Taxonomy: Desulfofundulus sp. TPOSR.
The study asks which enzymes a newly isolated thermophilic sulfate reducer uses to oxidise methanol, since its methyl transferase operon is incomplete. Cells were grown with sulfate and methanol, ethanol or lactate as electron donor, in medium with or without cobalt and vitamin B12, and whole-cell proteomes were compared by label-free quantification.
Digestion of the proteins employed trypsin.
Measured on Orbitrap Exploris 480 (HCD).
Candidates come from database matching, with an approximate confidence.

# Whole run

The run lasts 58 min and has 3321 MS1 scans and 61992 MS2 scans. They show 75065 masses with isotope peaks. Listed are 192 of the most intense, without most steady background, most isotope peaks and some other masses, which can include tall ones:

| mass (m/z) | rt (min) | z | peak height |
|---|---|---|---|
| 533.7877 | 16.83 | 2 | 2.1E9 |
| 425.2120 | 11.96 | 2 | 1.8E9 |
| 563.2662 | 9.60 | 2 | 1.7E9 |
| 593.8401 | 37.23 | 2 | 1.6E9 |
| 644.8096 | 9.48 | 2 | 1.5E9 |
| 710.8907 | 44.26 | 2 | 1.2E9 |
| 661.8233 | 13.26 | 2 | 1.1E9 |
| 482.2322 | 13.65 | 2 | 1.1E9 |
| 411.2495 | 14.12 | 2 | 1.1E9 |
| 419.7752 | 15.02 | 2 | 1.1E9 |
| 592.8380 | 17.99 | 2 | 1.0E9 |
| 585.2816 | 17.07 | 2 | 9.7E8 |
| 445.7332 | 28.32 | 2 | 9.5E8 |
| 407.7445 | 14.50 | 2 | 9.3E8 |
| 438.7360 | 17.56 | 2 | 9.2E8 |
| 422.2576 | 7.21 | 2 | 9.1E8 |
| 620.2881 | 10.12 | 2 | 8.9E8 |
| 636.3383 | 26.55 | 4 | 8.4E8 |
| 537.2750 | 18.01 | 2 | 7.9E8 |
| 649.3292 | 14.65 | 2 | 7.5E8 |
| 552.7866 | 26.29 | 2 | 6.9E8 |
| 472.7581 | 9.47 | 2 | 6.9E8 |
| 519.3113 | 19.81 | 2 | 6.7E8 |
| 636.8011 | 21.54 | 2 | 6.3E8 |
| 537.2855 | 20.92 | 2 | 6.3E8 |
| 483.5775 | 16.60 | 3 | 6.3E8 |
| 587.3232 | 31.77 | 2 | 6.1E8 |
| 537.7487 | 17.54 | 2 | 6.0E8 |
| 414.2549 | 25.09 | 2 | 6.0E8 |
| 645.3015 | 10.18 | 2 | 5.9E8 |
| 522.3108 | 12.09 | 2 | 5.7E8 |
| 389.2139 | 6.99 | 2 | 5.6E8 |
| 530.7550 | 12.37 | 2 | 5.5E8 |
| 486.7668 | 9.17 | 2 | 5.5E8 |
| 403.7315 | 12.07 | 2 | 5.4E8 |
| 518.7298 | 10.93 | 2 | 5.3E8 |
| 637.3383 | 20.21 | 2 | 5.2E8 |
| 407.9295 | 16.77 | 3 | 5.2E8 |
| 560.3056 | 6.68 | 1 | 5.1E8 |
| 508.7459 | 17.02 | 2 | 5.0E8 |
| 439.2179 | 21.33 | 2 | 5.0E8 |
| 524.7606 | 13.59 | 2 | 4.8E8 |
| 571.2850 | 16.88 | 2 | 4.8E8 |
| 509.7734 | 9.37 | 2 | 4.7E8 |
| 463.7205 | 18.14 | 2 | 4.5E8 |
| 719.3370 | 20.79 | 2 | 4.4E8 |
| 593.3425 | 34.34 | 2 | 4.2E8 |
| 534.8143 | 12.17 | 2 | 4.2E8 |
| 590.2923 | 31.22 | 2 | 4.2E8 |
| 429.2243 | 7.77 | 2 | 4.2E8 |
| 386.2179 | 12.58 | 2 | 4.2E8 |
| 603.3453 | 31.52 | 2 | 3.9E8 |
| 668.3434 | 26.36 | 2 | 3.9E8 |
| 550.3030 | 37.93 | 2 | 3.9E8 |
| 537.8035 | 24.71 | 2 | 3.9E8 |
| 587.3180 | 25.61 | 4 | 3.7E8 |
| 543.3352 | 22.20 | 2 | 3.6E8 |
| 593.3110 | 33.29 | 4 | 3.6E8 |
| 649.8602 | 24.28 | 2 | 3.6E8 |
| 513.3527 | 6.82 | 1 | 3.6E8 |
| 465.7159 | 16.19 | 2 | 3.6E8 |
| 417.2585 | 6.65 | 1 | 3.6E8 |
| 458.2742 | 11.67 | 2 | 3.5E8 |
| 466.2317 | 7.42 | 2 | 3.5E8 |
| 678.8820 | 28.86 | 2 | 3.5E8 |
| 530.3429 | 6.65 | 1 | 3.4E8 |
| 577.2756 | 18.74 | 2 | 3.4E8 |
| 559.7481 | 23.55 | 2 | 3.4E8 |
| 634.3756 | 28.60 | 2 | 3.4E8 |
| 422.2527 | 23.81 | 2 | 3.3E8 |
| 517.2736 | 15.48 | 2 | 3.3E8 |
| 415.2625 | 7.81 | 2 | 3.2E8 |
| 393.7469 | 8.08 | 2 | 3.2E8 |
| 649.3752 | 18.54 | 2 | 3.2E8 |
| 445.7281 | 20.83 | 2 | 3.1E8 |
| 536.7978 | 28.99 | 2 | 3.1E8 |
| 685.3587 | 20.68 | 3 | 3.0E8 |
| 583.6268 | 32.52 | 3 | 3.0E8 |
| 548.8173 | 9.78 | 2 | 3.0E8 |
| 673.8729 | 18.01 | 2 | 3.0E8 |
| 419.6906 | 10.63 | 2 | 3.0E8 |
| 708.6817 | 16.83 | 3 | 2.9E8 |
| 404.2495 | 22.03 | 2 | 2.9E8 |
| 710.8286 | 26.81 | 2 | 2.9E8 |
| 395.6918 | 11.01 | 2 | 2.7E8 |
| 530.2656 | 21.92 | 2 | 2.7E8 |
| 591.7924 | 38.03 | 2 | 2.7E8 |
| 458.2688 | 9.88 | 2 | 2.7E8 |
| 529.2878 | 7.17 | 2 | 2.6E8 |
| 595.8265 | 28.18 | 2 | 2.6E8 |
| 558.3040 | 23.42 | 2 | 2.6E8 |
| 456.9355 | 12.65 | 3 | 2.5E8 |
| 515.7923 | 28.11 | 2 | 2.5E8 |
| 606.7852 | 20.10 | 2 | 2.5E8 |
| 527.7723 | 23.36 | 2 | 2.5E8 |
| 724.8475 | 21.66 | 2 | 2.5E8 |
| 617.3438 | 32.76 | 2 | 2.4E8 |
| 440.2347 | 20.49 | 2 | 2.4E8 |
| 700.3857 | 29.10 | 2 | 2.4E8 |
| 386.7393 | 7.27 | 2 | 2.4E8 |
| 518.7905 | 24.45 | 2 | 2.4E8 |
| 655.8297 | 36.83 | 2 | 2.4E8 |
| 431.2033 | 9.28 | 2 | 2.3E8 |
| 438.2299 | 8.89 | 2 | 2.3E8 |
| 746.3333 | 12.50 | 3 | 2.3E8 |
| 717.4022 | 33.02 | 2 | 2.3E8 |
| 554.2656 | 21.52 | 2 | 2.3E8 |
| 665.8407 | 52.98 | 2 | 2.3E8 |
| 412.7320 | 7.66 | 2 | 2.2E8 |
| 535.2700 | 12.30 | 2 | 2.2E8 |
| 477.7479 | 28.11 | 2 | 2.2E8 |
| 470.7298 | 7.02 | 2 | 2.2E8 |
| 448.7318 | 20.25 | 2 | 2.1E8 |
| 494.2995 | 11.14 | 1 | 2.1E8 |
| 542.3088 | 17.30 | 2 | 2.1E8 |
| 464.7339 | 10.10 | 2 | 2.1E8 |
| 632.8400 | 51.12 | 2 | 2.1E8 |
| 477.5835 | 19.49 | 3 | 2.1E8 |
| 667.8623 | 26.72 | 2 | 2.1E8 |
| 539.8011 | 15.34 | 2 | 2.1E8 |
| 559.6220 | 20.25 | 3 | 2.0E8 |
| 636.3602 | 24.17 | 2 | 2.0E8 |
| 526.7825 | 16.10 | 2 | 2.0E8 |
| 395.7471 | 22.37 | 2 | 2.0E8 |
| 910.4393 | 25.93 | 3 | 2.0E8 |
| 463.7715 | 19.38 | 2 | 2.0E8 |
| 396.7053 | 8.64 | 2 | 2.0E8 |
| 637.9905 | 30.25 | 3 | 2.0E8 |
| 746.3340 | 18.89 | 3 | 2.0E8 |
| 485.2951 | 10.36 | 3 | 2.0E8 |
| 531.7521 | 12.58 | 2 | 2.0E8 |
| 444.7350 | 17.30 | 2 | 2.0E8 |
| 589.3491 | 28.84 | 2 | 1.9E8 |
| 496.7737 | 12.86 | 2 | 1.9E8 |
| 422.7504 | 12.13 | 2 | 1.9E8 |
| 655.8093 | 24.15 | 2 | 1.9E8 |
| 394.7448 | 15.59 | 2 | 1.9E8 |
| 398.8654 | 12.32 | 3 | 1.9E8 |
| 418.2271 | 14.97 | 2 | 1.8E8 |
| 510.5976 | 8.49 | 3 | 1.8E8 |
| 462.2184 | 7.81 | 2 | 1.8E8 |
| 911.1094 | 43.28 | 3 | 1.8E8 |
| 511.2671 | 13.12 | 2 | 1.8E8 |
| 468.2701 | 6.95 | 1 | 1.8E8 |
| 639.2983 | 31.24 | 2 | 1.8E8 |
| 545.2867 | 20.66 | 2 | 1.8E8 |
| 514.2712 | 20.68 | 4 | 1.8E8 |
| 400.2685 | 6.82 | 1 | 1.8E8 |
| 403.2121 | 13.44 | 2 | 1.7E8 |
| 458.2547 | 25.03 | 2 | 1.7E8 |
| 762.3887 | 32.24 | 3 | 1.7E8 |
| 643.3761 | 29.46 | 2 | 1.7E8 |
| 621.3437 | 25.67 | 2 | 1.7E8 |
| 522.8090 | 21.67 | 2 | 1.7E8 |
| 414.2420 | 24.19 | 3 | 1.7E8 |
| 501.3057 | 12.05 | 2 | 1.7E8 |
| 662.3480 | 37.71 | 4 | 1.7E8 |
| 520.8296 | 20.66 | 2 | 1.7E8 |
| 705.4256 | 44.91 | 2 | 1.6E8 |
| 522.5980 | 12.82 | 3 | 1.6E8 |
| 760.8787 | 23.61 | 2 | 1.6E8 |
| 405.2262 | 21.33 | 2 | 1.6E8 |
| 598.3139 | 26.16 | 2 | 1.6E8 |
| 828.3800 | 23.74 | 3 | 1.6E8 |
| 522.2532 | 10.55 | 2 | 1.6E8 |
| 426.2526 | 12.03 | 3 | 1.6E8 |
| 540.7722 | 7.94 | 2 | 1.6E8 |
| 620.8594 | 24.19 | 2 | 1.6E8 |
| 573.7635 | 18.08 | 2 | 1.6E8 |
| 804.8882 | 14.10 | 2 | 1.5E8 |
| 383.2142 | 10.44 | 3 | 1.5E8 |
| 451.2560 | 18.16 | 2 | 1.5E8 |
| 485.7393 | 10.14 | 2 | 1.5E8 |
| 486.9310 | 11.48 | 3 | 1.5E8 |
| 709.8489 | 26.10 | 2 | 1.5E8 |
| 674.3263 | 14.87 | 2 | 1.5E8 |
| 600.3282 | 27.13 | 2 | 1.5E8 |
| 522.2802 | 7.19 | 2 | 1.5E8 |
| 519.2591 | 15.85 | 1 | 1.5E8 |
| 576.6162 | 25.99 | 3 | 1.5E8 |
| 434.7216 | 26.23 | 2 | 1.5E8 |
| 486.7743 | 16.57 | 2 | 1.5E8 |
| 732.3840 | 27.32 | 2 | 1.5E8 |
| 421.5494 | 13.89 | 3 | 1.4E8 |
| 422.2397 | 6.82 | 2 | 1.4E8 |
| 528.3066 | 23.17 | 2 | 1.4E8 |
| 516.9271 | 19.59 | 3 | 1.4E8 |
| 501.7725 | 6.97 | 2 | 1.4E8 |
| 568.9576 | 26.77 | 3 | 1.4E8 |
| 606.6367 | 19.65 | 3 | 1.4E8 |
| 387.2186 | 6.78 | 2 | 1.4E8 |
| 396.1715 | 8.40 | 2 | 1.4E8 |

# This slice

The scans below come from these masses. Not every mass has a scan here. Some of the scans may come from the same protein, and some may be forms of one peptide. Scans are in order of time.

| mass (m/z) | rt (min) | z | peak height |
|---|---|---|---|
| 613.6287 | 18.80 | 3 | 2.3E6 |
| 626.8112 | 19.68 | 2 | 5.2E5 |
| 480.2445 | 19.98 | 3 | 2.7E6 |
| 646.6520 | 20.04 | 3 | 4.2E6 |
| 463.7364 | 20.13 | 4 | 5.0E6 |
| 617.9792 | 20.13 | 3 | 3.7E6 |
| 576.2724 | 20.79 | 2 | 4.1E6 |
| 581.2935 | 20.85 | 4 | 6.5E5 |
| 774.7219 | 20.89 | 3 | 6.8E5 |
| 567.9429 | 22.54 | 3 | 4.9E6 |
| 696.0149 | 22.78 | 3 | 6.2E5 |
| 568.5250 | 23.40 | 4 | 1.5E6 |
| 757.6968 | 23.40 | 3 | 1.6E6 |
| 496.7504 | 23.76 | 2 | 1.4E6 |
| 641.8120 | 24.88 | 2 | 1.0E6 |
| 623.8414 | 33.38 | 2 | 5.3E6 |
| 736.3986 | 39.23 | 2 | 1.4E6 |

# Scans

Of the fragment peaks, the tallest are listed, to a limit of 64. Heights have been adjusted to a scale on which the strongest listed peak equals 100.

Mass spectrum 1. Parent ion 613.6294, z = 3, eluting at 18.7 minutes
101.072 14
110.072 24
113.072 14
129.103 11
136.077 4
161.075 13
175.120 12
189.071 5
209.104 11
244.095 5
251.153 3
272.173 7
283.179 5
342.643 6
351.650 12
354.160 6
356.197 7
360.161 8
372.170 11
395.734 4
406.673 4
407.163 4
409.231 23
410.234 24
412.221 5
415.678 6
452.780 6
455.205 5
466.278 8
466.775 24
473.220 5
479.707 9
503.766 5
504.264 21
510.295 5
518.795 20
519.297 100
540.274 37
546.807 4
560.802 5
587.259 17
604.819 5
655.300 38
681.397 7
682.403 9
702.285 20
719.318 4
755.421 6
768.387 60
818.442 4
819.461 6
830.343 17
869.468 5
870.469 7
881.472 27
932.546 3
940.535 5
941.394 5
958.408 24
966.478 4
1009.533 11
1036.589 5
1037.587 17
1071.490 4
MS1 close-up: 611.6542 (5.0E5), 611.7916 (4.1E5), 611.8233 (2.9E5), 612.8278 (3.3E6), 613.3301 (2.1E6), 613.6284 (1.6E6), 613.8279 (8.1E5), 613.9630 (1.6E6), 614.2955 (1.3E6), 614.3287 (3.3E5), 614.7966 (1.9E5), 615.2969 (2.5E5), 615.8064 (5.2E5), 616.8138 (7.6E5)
Assignments: 175.120 is y1 +R, 409.231 is y3 +PH, 540.274 is y4 +M, 655.300 is y5 +D, 768.387 is y6 +L, 881.472 is y7 +I, 1009.533 is y8 +Q, 209.104 is b2 +HA, 372.170 is b3 +Y, 473.220 is b4 +T, 587.259 is b5 +N, 702.285 is b6 +D, 351.650 is b6^2+, 830.343 is b7 +Q, 415.678 is b7^2+, 958.408 is b8 +Q, 479.707 is b8^2+, 1071.490 is b9 +I, 354.160 is b3-H2O, 455.205 is b4-H2O, 342.643 is b6-H2O^2+, 406.673 is b7-H2O^2+, 407.163 is b7-NH3^2+, 941.394 is b8-NH3, 244.095 is internal DQ, 360.161 is internal LDM, 101.072 is imm Q, 110.072 is imm H, 136.077 is imm Y
Suggested sequence: HAYTNDQQILDMPHR - 0.99
From: Glyceraldehyde-3-phosphate dehydrogenase (SAMN02745219_00590, A0A1M6C463, Desulfofundulus thermosubterraneus)

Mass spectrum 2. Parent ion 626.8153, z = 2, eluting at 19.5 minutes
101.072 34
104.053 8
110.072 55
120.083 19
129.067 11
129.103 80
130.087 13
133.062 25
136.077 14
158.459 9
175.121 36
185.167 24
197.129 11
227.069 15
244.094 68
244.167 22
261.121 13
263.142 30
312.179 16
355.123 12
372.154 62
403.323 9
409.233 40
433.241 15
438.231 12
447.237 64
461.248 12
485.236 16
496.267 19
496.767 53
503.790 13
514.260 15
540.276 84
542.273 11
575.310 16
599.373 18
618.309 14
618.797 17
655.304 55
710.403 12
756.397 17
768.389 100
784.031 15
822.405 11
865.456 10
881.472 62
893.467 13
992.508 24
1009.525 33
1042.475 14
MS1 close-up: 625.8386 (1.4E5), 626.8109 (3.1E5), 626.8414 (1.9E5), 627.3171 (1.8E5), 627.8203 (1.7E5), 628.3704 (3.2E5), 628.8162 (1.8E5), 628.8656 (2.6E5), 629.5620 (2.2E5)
Compared with scan 1, the neutral mass is about 586.25 Da lighter. The peaks in common include scan 1's y1, y3, y4, y5, y6, y7 and y8. Moved by the same mass: that scan's b7 to 244.094 (b2 here), b8 to 372.154 (b3 here), b9 to 485.236 (b4 here).
Assignments: 175.121 is y1 +R, 312.179 is y2 +H, 409.233 is y3 +P, 540.276 is y4 +M, 655.304 is y5 +D, 768.389 is y6 +L, 881.472 is y7 +I, 1009.525 is y8 +Q, 244.094 is b2 +DQ, 372.154 is b3 +Q, 485.236 is b4 +I, 992.508 is y8-NH3, 496.267 is y8-H2O^2+, 227.069 is b2-NH3, 355.123 is b3-NH3, 618.309 is p-NH3^2+, 101.072 is imm Q, 104.053 is imm M, 110.072 is imm H
Suggested sequence: DQQILDMPHR - 0.99
From: Glyceraldehyde-3-phosphate dehydrogenase (SAMN02745219_00590, A0A1M6C463, Desulfofundulus thermosubterraneus)

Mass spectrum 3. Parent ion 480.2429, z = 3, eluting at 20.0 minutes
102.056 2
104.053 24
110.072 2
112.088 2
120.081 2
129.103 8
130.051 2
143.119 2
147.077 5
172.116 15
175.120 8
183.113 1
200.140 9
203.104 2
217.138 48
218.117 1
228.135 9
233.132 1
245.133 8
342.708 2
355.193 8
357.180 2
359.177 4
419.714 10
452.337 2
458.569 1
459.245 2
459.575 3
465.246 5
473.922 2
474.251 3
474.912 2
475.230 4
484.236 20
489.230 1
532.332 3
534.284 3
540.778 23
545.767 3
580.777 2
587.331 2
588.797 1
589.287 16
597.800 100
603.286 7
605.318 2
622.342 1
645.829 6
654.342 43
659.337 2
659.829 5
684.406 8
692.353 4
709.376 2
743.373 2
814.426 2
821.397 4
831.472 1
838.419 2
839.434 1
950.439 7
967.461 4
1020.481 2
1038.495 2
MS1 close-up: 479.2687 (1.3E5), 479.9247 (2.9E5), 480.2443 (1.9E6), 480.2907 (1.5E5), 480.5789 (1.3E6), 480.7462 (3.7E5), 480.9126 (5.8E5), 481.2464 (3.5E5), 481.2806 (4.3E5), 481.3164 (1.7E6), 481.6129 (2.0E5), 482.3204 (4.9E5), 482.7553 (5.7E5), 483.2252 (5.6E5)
Assignments: 175.120 is y1 +R, 622.342 is y5, 709.376 is y6 +S, 355.193 is y6^2+, 838.419 is y7 +E, 419.714 is y7^2+, 967.461 is y8 +E, 484.236 is y8^2+, 540.778 is y9^2+ +I, 597.800 is y10^2+ +N, 654.342 is y11^2+ +L, 245.133 is b2 +ML, 359.177 is b3 +N, 534.284 is y4-NH3, 605.318 is y5-NH3, 692.353 is y6-NH3, 821.397 is y7-NH3, 950.439 is y8-NH3, 475.230 is y8-H2O^2+, 588.797 is y10-H2O^2+, 589.287 is y10-NH3^2+, 645.829 is y11-NH3^2+, 217.138 is a2, 200.140 is internal LN-CO, 228.135 is internal LN, 357.180 is internal NIE, 102.056 is imm E, 104.053 is imm M, 112.088 is imm R-NH3
Suggested sequence: MLNIEESAGYRR - 0.99
From: DUF4351 domain-containing protein (SAMN02745219_02153, A0A1M6HZT2, Desulfofundulus thermosubterraneus)

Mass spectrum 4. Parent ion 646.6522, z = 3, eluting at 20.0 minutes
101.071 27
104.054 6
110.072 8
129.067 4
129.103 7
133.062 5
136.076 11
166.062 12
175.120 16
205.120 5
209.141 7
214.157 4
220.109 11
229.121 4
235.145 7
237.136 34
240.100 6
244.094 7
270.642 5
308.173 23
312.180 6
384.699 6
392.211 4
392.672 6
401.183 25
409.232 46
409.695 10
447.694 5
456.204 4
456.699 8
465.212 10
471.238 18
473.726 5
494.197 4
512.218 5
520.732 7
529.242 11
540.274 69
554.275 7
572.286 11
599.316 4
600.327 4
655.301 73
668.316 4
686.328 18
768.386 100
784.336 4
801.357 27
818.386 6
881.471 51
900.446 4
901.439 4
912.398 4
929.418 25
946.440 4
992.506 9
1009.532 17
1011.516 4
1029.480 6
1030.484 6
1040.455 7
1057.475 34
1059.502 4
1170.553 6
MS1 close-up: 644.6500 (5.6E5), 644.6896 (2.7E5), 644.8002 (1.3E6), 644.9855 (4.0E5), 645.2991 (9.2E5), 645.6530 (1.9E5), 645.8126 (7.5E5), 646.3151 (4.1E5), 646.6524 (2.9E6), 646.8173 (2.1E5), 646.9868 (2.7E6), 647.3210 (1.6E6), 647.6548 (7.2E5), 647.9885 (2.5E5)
Relative to scan 1, the neutral mass is about 99.07 Da heavier. Recurring here: that scan's y1, y3, y4, y5, y6, y7 and y8. Moved by the same mass: scan 1's b2 to 308.173 (b3 here), b3 to 471.238 (b4 here), b4 to 572.286 (b5 here), b5 to 686.328 (b6 here), b6 to 801.357 (b7 here).
Assignments: 175.120 is y1 +R, 312.180 is y2 +H, 409.232 is y3 +P, 205.120 is y3^2+, 540.274 is y4 +M, 270.642 is y4^2+, 655.301 is y5 +D, 768.386 is y6 +L, 384.699 is y6^2+, 881.471 is y7 +I, 1009.532 is y8 +Q, 237.136 is b2 +VH, 308.173 is b3 +A, 471.238 is b4 +Y, 572.286 is b5 +T, 686.328 is b6 +N, 801.357 is b7 +D, 401.183 is b7^2+, 929.418 is b8 +Q, 465.212 is b8^2+, 1057.475 is b9 +Q, 529.242 is b9^2+, 1170.553 is b10 +I, 992.506 is y8-NH3, 554.275 is b5-H2O, 668.316 is b6-H2O, 784.336 is b7-NH3, 392.672 is b7-NH3^2+, 912.398 is b8-NH3, 456.204 is b8-H2O^2+, 456.699 is b8-NH3^2+, 1040.455 is b9-NH3, 520.732 is b9-NH3^2+, 209.141 is a2, 1029.480 is a9, 229.121 is internal LD, 244.094 is internal DQ, 101.071 is imm Q, 104.054 is imm M, 110.072 is imm H, 136.076 is imm Y, 1030.484 is a9 iso1
Suggested sequence: VHAYTNDQQILDMPHR - 0.99
From: Glyceraldehyde-3-phosphate dehydrogenase (SAMN02745219_00590, A0A1M6C463, Desulfofundulus thermosubterraneus)

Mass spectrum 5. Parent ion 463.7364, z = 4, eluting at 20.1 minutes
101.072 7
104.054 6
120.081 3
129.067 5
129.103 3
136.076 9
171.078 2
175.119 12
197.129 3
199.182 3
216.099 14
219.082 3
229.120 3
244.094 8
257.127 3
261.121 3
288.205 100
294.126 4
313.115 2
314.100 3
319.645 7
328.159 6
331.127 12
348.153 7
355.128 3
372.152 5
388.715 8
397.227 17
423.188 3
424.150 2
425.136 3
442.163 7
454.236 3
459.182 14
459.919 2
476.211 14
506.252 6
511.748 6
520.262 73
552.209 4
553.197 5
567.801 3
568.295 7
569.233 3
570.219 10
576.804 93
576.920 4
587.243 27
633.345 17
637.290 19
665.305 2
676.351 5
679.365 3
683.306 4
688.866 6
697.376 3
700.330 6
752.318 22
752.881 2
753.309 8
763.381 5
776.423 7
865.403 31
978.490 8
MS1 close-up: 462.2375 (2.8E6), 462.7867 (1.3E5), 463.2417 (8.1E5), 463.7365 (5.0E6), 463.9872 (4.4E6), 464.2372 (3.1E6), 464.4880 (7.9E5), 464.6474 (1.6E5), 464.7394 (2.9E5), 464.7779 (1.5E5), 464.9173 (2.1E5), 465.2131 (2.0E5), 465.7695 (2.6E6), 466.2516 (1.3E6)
Assignments: 175.119 is y1 +R, 288.205 is y2 +L, 397.227 is y6^2+, 520.262 is y8^2+ +DM, 576.804 is y9^2+ +L, 633.345 is y10^2+ +I, 697.376 is y11^2+ +Q, 216.099 is b2 +TN, 331.127 is b3 +D, 459.182 is b4 +Q, 587.243 is b5 +Q, 700.330 is b6 +I, 679.365 is y5-NH3, 776.423 is y6-NH3, 388.715 is y6-NH3^2+, 454.236 is y7-NH3^2+, 511.748 is y8-NH3^2+, 567.801 is y9-H2O^2+, 568.295 is y9-NH3^2+, 688.866 is y11-NH3^2+, 313.115 is b3-H2O, 314.100 is b3-NH3, 442.163 is b4-NH3, 569.233 is b5-H2O, 570.219 is b5-NH3, 683.306 is b6-NH3, 229.120 is internal LD, 244.094 is internal DQ, 257.127 is internal QQ, 372.152 is internal DQQ, 506.252 is internal PHRD, 101.072 is imm Q, 104.054 is imm M
Suggested sequence: TNDQQILDMPHRDLR - 0.99
From: Glyceraldehyde-3-phosphate dehydrogenase (SAMN02745219_00590, A0A1M6C463, Desulfofundulus thermosubterraneus)

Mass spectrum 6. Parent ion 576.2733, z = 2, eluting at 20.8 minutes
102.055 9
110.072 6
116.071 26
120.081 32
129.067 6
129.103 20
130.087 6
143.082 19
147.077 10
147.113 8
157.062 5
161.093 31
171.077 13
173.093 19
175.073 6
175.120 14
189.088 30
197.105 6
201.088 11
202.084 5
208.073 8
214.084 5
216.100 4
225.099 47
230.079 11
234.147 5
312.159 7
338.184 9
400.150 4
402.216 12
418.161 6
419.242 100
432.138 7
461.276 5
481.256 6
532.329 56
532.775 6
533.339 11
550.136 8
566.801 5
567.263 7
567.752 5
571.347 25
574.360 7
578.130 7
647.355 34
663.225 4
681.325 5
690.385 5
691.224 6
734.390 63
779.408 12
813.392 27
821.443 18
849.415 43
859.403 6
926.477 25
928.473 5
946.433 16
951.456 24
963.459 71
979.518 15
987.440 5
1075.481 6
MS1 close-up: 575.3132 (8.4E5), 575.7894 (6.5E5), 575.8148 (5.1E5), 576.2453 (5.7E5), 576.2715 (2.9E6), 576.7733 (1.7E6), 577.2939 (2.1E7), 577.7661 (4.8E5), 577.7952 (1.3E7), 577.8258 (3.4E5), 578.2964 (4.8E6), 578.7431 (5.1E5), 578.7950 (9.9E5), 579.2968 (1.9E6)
Assignments: 175.120 is y1 +R, 419.242 is y3 +PF, 532.329 is y4 +I, 647.355 is y5 +D, 734.390 is y6 +S, 849.415 is y7 +D, 963.459 is y8 +N, 189.088 is b2 +ST, 418.161 is b4 +ND, 402.216 is y3-NH3, 946.433 is y8-NH3, 171.077 is b2-H2O, 400.150 is b4-H2O, 161.093 is a2, 567.263 is p-H2O^2+, 202.084 is internal ND-CO, 216.100 is internal TN, 230.079 is internal ND, 432.138 is internal NDSD, 120.081 is imm F
Suggested sequence: STNDSDIPFR - 0.99
From: DUF4351 domain-containing protein (SAMN02745219_02153, A0A1M6HZT2, Desulfofundulus thermosubterraneus)

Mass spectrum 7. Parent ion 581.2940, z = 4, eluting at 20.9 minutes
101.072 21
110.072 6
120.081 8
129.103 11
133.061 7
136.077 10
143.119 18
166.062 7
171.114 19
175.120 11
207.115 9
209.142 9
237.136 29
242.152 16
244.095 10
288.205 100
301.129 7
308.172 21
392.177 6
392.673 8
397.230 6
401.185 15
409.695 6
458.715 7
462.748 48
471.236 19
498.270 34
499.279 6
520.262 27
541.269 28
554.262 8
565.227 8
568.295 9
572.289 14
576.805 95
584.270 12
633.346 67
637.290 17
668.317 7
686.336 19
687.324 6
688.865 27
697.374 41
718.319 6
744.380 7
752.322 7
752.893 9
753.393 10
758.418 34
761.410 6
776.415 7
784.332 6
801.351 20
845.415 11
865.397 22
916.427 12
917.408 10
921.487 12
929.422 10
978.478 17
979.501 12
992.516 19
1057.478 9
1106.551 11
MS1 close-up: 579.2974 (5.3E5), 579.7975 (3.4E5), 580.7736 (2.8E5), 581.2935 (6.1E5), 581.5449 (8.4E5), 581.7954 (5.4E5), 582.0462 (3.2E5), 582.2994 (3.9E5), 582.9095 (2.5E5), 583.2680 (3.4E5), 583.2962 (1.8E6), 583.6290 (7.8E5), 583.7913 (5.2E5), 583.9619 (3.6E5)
Compared with scan 4, this peptide measures about 384.21 Da heavier. Shared peaks include that scan's b4, b5, b6, b7, b7^2+, b8, b9 and y1. Shifted by that mass, divided by the ion's charge: that scan's y3^2+ to 397.230 (y6^2+ here), y4^2+ to 462.748 (y7^2+ here), y6^2+ to 576.805 (y9^2+ here).
Assignments: 175.120 is y1 +R, 288.205 is y2 +L, 397.230 is y6^2+, 462.748 is y7^2+ +M, 520.262 is y8^2+ +D, 576.805 is y9^2+ +L, 633.346 is y10^2+ +I, 697.374 is y11^2+ +Q, 761.410 is y12^2+ +Q, 237.136 is b2 +VH, 308.172 is b3 +A, 471.236 is b4 +Y, 572.289 is b5 +T, 686.336 is b6 +N, 801.351 is b7 +D, 401.185 is b7^2+, 929.422 is b8 +Q, 1057.478 is b9 +Q, 776.415 is y6-NH3, 568.295 is y9-NH3^2+, 688.865 is y11-NH3^2+, 752.893 is y12-NH3^2+, 668.317 is b6-H2O, 784.332 is b7-NH3, 392.177 is b7-H2O^2+, 392.673 is b7-NH3^2+, 209.142 is a2, 242.152 is internal QI, 244.095 is internal DQ, 101.072 is imm Q, 110.072 is imm H, 136.077 is imm Y, 753.393 is y12-NH3^2+ iso1
Suggested sequence: VHAYTNDQQILDMPHRDLR - 0.99
From: Glyceraldehyde-3-phosphate dehydrogenase (SAMN02745219_00590, A0A1M6C463, Desulfofundulus thermosubterraneus)

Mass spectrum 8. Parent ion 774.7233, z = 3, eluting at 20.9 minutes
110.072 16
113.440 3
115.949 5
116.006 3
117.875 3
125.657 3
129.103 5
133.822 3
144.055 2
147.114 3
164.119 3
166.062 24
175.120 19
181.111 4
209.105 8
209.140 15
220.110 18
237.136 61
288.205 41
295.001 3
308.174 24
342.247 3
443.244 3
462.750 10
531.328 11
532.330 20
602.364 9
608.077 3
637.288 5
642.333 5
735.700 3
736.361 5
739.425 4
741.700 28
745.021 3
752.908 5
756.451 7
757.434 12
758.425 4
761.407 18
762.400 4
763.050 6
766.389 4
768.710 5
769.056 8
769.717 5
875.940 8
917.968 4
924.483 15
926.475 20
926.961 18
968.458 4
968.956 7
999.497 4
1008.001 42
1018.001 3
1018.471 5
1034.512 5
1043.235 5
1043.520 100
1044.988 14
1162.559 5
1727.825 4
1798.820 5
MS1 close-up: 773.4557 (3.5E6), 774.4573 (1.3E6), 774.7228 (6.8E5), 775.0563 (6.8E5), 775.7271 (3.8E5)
Same neutral mass as scan 7, in a different charge state and at about the same time. The peaks in common include scan 7's b2, b3, y1, y2, y7^2+ and y12^2+.
Assignments: 175.120 is y1 +R, 288.205 is y2 +L, 924.483 is y7, 462.750 is y7^2+, 761.407 is y12^2+, 875.940 is y14^2+ +ND, 926.475 is y15^2+ +T, 1008.001 is y16^2+ +Y, 1043.520 is y17^2+ +A, 741.700 is y18^3+ +H, 237.136 is b2 +VH, 308.174 is b3 +A, 642.333 is b11^2+, 999.497 is y16-NH3^2+, 1034.512 is y17-H2O^2+, 209.140 is a2, 769.056 is p-NH3^3+, 181.111 is internal HA-CO, 209.105 is internal HA, 110.072 is imm H
Suggested sequence: VHAYTNDQQILDMPHRDLR - 0.99
From: Glyceraldehyde-3-phosphate dehydrogenase (SAMN02745219_00590, A0A1M6C463, Desulfofundulus thermosubterraneus)

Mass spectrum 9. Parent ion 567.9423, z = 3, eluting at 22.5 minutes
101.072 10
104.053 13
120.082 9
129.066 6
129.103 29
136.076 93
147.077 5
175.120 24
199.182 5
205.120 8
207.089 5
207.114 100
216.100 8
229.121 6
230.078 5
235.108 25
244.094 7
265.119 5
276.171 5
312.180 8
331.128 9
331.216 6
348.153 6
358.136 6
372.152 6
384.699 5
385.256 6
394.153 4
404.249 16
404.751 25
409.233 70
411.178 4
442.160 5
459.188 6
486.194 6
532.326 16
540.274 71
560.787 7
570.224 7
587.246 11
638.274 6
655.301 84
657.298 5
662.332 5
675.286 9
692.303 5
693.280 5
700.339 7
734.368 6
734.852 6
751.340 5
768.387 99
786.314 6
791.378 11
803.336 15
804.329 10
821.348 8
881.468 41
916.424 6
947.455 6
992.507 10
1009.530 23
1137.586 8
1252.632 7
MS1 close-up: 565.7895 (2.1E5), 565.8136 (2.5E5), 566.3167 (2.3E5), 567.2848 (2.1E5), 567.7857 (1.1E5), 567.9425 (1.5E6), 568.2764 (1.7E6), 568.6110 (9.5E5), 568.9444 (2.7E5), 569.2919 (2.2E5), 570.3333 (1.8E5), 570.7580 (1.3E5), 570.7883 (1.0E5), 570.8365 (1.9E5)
Against scan 1, this peptide measures about 137.06 Da lighter. Shared peaks include that scan's y1, y3, y4, y5, y6, y7 and y8. Moved by the same mass: scan 1's b3 to 235.108 (b2 here), b7 to 693.280 (b6 here), b8 to 821.348 (b7 here).
Assignments: 175.120 is y1 +R, 312.180 is y2 +H, 409.233 is y3 +P, 205.120 is y3^2+, 540.274 is y4 +M, 655.301 is y5 +D, 768.387 is y6 +L, 384.699 is y6^2+, 881.468 is y7 +I, 1009.530 is y8 +Q, 1137.586 is y9 +Q, 1252.632 is y10 +D, 235.108 is b2 +AY, 693.280 is b6, 821.348 is b7 +Q, 638.274 is y5-NH3, 992.507 is y8-NH3, 560.787 is y9-NH3^2+, 803.336 is b7-H2O, 804.329 is b7-NH3, 916.424 is b8-H2O, 207.114 is a2, 216.100 is internal TN, 229.121 is internal LD, 230.078 is internal ND, 244.094 is internal DQ, 265.119 is internal YT, 331.128 is internal TND, 358.136 is internal NDQ, 372.152 is internal DQQ, 459.188 is internal TNDQ, 486.194 is internal NDQQ, 101.072 is imm Q, 104.053 is imm M, 136.076 is imm Y
Suggested sequence: AYTNDQQILDMPHR - 0.99
From: Glyceraldehyde-3-phosphate dehydrogenase (SAMN02745219_00590, A0A1M6C463, Desulfofundulus thermosubterraneus)

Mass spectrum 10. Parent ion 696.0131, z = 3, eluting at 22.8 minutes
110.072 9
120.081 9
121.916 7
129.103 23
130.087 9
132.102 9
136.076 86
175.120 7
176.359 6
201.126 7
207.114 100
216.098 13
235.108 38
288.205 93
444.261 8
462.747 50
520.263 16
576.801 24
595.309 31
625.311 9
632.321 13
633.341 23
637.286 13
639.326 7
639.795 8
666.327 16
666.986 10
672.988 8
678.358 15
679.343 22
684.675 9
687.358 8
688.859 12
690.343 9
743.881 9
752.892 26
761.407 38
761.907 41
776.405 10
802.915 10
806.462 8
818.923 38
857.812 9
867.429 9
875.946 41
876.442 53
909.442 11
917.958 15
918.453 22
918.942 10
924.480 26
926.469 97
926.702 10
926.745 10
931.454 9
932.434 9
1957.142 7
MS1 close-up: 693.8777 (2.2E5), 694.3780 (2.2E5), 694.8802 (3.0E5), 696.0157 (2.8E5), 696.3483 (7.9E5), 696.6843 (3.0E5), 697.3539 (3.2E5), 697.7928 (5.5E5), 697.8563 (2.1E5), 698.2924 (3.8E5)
Compared with scan 5, this peptide measures about 234.10 Da heavier. Shared peaks include that scan's y1, y2, y8^2+, y9^2+ and y10^2+.
Assignments: 175.120 is y1 +R, 288.205 is y2 +L, 924.480 is y7, 462.747 is y7^2+, 520.263 is y8^2+ +D, 576.801 is y9^2+ +L, 633.341 is y10^2+ +I, 761.407 is y12^2+ +QQ, 818.923 is y13^2+ +D, 875.946 is y14^2+ +N, 926.469 is y15^2+ +T, 235.108 is b2 +AY, 776.405 is y6-NH3, 688.859 is y11-NH3^2+, 752.892 is y12-NH3^2+, 867.429 is y14-NH3^2+, 917.958 is y15-NH3^2+, 207.114 is a2, 690.343 is p-NH3^3+, 216.098 is internal TN, 110.072 is imm H, 136.076 is imm Y, 761.907 is y12^2+ iso1, 876.442 is y14^2+ iso1, 918.453 is y15-NH3^2+ iso1
Suggested sequence: AYTNDQQILDMPHRDLR - 0.99
From: Glyceraldehyde-3-phosphate dehydrogenase (SAMN02745219_00590, A0A1M6C463, Desulfofundulus thermosubterraneus)

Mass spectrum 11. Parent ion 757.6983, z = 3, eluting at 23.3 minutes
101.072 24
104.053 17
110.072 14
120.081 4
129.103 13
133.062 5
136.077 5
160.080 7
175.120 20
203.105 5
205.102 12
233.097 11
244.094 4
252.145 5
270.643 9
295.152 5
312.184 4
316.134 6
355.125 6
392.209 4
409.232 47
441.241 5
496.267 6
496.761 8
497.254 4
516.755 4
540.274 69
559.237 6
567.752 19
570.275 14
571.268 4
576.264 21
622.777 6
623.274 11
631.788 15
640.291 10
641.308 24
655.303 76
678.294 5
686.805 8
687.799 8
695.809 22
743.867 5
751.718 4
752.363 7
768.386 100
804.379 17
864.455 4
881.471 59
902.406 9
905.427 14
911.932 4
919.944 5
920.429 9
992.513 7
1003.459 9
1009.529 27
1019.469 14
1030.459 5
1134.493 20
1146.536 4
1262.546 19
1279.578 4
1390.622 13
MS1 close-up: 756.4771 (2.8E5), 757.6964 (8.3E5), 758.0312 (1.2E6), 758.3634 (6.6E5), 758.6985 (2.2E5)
Compared with scan 4, this peptide measures about 333.14 Da heavier. Recurring here: that scan's y2, y3, y4, y4^2+, y5, y6, y7 and y8. Shifted by that mass: scan 4's b2 to 570.275 (b5 here), b3 to 641.308 (b6 here), b4 to 804.379 (b7 here), b5 to 905.427 (b8 here), b6 to 1019.469 (b9 here).
Assignments: 175.120 is y1 +R, 312.184 is y2 +H, 409.232 is y3 +P, 540.274 is y4 +M, 270.643 is y4^2+, 655.303 is y5 +D, 768.386 is y6 +L, 881.471 is y7 +I, 441.241 is y7^2+, 1009.529 is y8 +Q, 919.944 is y15^2+, 233.097 is b2 +MT, 570.275 is b5 +TVH, 641.308 is b6 +A, 804.379 is b7 +Y, 905.427 is b8 +T, 1019.469 is b9 +N, 1134.493 is b10 +D, 567.752 is b10^2+, 1262.546 is b11 +Q, 631.788 is b11^2+, 1390.622 is b12 +Q, 695.809 is b12^2+, 752.363 is b13^2+ +I, 295.152 is y2-NH3, 392.209 is y3-NH3, 864.455 is y7-NH3, 992.513 is y8-NH3, 496.267 is y8-H2O^2+, 496.761 is y8-NH3^2+, 316.134 is b3-H2O, 559.237 is b10-NH3^2+, 622.777 is b11-H2O^2+, 623.274 is b11-NH3^2+, 686.805 is b12-H2O^2+, 205.102 is a2, 203.105 is internal TT, 244.094 is internal DQ, 101.072 is imm Q, 104.053 is imm M, 110.072 is imm H, 136.077 is imm Y
Suggested sequence: MTTVHAYTNDQQILDMPHR - 0.99
From: Glyceraldehyde-3-phosphate dehydrogenase (SAMN02745219_00590, A0A1M6C463, Desulfofundulus thermosubterraneus)

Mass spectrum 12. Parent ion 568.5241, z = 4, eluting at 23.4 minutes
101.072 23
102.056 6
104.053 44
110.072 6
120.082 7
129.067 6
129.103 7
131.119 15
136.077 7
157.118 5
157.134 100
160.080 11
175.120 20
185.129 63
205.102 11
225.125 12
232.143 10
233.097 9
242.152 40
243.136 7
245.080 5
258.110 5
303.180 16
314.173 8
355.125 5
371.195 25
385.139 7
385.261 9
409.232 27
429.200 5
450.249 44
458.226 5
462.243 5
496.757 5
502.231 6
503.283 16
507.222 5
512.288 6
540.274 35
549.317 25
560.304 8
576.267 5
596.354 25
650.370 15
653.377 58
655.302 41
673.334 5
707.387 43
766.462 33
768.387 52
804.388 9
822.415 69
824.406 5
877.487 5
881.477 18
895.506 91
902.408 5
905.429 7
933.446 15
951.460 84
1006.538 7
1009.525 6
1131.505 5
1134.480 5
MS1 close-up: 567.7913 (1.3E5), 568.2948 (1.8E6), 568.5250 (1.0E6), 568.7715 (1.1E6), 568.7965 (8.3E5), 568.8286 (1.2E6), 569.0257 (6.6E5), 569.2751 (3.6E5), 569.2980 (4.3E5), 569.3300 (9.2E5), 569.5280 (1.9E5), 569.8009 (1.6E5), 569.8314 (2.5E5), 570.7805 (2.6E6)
The same neutral mass as scan 11, in a different charge state and at about the same time. The peaks in common include that scan's b10, y1, y3, y4, y5, y6, y7 and y8.
Assignments: 175.120 is y1 +R, 409.232 is y3 +PH, 540.274 is y4 +M, 655.302 is y5 +D, 768.387 is y6 +L, 881.477 is y7 +I, 1009.525 is y8 +Q, 233.097 is b2 +MT, 804.388 is b7, 905.429 is b8 +T, 1134.480 is b10 +ND, 496.757 is y8-NH3^2+, 560.304 is y9-H2O^2+, 205.102 is a2, 101.072 is imm Q, 104.053 is imm M, 110.072 is imm H, 136.077 is imm Y
Suggested sequence: MTTVHAYTNDQQILDMPHR - 0.99
From: Glyceraldehyde-3-phosphate dehydrogenase (SAMN02745219_00590, A0A1M6C463, Desulfofundulus thermosubterraneus)

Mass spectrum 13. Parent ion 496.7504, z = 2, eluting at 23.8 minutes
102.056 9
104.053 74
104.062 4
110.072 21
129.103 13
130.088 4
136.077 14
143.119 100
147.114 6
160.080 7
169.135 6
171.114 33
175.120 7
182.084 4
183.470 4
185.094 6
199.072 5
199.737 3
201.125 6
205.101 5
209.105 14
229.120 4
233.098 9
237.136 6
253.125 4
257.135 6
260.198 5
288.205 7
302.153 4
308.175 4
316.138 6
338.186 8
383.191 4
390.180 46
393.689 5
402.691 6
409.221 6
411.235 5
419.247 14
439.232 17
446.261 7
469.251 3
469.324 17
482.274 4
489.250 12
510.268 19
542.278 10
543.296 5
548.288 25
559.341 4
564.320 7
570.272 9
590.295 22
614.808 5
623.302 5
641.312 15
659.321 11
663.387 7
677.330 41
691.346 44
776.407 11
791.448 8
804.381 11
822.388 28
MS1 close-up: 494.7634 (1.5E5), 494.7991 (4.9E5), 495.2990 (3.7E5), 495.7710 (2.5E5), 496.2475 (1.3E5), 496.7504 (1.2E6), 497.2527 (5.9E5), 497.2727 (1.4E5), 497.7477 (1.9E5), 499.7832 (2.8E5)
Assignments: 182.084 is y1 +Y, 390.180 is y3 +HA, 489.250 is y4 +V, 590.295 is y5 +T, 691.346 is y6 +T, 822.388 is y7 +M, 171.114 is b2 +GL, 302.153 is b3 +M, 804.381 is y7-H2O, 402.691 is y7-H2O^2+, 143.119 is a2, 201.125 is internal TV, 205.101 is internal MT-CO, 209.105 is internal HA, 233.098 is internal MT, 237.136 is internal VH, 308.175 is internal VHA, 338.186 is internal TVH, 409.221 is internal TVHA, 439.232 is internal TTVH, 104.053 is imm M, 110.072 is imm H, 136.077 is imm Y
Suggested sequence: GLMTTVHAY - 0.99
From: Glyceraldehyde-3-phosphate dehydrogenase (SAMN02745219_00590, A0A1M6C463, Desulfofundulus thermosubterraneus)

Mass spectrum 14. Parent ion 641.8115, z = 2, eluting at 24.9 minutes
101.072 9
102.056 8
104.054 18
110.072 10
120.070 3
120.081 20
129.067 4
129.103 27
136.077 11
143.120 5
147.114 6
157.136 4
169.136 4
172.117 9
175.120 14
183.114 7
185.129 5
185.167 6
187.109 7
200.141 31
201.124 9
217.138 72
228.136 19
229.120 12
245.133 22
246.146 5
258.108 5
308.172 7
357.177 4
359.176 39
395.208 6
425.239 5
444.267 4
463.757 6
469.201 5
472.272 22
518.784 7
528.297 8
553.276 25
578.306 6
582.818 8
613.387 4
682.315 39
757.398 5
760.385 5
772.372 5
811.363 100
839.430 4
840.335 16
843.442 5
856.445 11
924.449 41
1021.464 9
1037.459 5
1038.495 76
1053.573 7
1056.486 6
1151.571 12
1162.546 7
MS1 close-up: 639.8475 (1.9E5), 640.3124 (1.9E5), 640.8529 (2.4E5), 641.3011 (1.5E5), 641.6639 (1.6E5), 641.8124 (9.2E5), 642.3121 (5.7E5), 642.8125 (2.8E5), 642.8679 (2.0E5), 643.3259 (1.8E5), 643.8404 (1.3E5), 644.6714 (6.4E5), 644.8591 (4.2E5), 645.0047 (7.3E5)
Compared with scan 3, this peptide measures about 156.10 Da lighter. Shared peaks include scan 3's b2, b3 and y1. Shifted by that mass: that scan's y6 to 553.276 (y5 here), y7 to 682.315 (y6 here), y8 to 811.363 (y7 here).
Assignments: 175.120 is y1 +R, 395.208 is y3 +GY, 553.276 is y5 +SA, 682.315 is y6 +E, 811.363 is y7 +E, 924.449 is y8 +I, 1038.495 is y9 +N, 1151.571 is y10 +L, 245.133 is b2 +ML, 359.176 is b3 +N, 1021.464 is y9-NH3, 217.138 is a2, 101.072 is internal AG-CO, 129.067 is internal AG, 200.141 is internal LN-CO, 228.136 is internal LN, 357.177 is internal NIE, 102.056 is imm E, 104.054 is imm M, 136.077 is imm Y
Suggested sequence: MLNIEESAGYR - 0.99
From: DUF4351 domain-containing protein (SAMN02745219_02153, A0A1M6HZT2, Desulfofundulus thermosubterraneus)

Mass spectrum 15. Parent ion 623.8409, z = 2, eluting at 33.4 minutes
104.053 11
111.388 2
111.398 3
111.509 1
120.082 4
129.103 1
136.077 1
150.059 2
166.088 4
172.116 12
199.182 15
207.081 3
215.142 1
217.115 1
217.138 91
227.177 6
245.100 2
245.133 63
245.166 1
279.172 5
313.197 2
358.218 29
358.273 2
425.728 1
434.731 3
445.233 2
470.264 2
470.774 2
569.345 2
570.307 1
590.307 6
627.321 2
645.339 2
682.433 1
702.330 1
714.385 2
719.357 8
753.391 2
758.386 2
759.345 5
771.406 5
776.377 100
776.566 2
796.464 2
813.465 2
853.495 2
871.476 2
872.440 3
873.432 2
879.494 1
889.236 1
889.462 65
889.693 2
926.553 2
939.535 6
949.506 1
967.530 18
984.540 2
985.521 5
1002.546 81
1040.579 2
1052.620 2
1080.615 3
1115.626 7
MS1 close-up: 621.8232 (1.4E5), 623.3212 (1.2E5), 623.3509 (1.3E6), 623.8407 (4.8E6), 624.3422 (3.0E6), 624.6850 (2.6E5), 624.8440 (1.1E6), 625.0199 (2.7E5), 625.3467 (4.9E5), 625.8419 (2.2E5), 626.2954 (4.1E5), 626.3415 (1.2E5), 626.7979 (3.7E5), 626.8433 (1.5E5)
Assignments: 150.059 is y1 +M, 207.081 is y2 +G, 590.307 is y5 +RIN, 719.357 is y6 +E, 776.377 is y7 +G, 889.462 is y8 +I, 445.233 is y8^2+, 1002.546 is y9 +L, 1115.626 is y10 +I, 245.133 is b2 +MI, 358.218 is b3 +L, 813.465 is b7, 926.553 is b8 +I, 702.330 is y6-NH3, 759.345 is y7-NH3, 872.440 is y8-NH3, 984.540 is y9-H2O, 985.521 is y9-NH3, 217.138 is a2, 199.182 is internal IL-CO, 227.177 is internal IL, 104.053 is imm M
Suggested sequence: MILIGERINGM - 0.99
From: Methyltetrahydrofolate--corrinoid methyltransferase (GFC01_12460, A0A6N7ISZ0, Desulfofundulus thermobenzoicus)

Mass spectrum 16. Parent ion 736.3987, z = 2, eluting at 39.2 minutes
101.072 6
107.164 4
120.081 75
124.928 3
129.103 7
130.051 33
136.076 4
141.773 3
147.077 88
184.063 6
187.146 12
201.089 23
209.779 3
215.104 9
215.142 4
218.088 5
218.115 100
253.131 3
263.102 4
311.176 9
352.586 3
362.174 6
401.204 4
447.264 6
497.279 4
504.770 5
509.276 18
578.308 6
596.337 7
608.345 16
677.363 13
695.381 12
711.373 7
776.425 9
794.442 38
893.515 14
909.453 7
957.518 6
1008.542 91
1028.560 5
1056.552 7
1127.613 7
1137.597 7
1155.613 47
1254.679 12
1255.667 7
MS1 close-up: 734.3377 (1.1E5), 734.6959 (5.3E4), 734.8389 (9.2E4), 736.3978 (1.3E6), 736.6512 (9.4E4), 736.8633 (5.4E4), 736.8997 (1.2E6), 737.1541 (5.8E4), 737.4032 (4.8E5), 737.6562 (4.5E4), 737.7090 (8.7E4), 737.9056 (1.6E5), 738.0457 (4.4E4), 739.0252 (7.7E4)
Assignments: 147.077 is y1 +Q, 218.115 is y2 +A, 509.276 is b5, 608.345 is b6 +V, 695.381 is b7 +S, 794.442 is b8 +V, 893.515 is b9 +V, 1008.542 is b10 +D, 1155.613 is b11 +F, 1254.679 is b12 +V, 130.051 is y1-NH3, 201.089 is y2-NH3, 677.363 is b7-H2O, 1137.597 is b11-H2O, 1127.613 is a11, 215.104 is internal VD, 263.102 is internal DF, 311.176 is internal PNV, 362.174 is internal VDF, 401.204 is internal SVVD, 497.279 is internal PNVSV, 101.072 is imm Q, 120.081 is imm F
Suggested sequence: VPTPNVSVVDFVAQ - 0.95
From: Glyceraldehyde-3-phosphate dehydrogenase (SAMN02745219_00590, A0A1M6C463, Desulfofundulus thermosubterraneus)

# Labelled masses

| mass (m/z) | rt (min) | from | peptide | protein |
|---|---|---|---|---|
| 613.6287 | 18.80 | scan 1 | HAYTNDQQILDMPHR | Glyceraldehyde-3-phosphate dehydrogenase (A0A1M6C463) |
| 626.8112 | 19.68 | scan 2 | DQQILDMPHR | Glyceraldehyde-3-phosphate dehydrogenase (A0A1M6C463) |
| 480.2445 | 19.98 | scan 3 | MLNIEESAGYRR | DUF4351 domain-containing protein (A0A1M6HZT2) |
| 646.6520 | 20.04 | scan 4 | VHAYTNDQQILDMPHR | Glyceraldehyde-3-phosphate dehydrogenase (A0A1M6C463) |
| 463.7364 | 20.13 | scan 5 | TNDQQILDMPHRDLR | Glyceraldehyde-3-phosphate dehydrogenase (A0A1M6C463) |
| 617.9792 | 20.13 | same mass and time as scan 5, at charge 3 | TNDQQILDMPHRDLR | Glyceraldehyde-3-phosphate dehydrogenase (A0A1M6C463) |
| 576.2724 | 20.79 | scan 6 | STNDSDIPFR | DUF4351 domain-containing protein (A0A1M6HZT2) |
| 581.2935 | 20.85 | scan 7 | VHAYTNDQQILDMPHRDLR | Glyceraldehyde-3-phosphate dehydrogenase (A0A1M6C463) |
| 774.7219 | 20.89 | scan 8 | VHAYTNDQQILDMPHRDLR | Glyceraldehyde-3-phosphate dehydrogenase (A0A1M6C463) |
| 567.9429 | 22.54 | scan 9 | AYTNDQQILDMPHR | Glyceraldehyde-3-phosphate dehydrogenase (A0A1M6C463) |
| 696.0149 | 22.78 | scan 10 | AYTNDQQILDMPHRDLR | Glyceraldehyde-3-phosphate dehydrogenase (A0A1M6C463) |
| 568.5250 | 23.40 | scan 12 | MTTVHAYTNDQQILDMPHR | Glyceraldehyde-3-phosphate dehydrogenase (A0A1M6C463) |
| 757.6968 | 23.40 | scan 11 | MTTVHAYTNDQQILDMPHR | Glyceraldehyde-3-phosphate dehydrogenase (A0A1M6C463) |
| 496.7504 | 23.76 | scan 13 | GLMTTVHAY | Glyceraldehyde-3-phosphate dehydrogenase (A0A1M6C463) |
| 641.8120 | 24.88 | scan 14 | MLNIEESAGYR | DUF4351 domain-containing protein (A0A1M6HZT2) |
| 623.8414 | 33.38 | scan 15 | MILIGERINGM | Methyltetrahydrofolate--corrinoid methyltransferase (A0A6N7ISZ0) |
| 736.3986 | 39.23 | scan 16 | VPTPNVSVVDFVAQ | Glyceraldehyde-3-phosphate dehydrogenase (A0A1M6C463) |

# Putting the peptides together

- Scans 1, 2, 4, 5, 7, 8, 9, 10, 11, 12, 13 and 16: 10 peptides of Glyceraldehyde-3-phosphate dehydrogenase (SAMN02745219_00590, A0A1M6C463, Desulfofundulus thermosubterraneus). These scans cover residues 181-204 and 242-255 of its 343 residues.
- Scans 3, 6 and 14: 3 peptides of DUF4351 domain-containing protein (SAMN02745219_02153, A0A1M6HZT2, Desulfofundulus thermosubterraneus). These scans cover residues 89-98 and 234-245 of its 314 residues.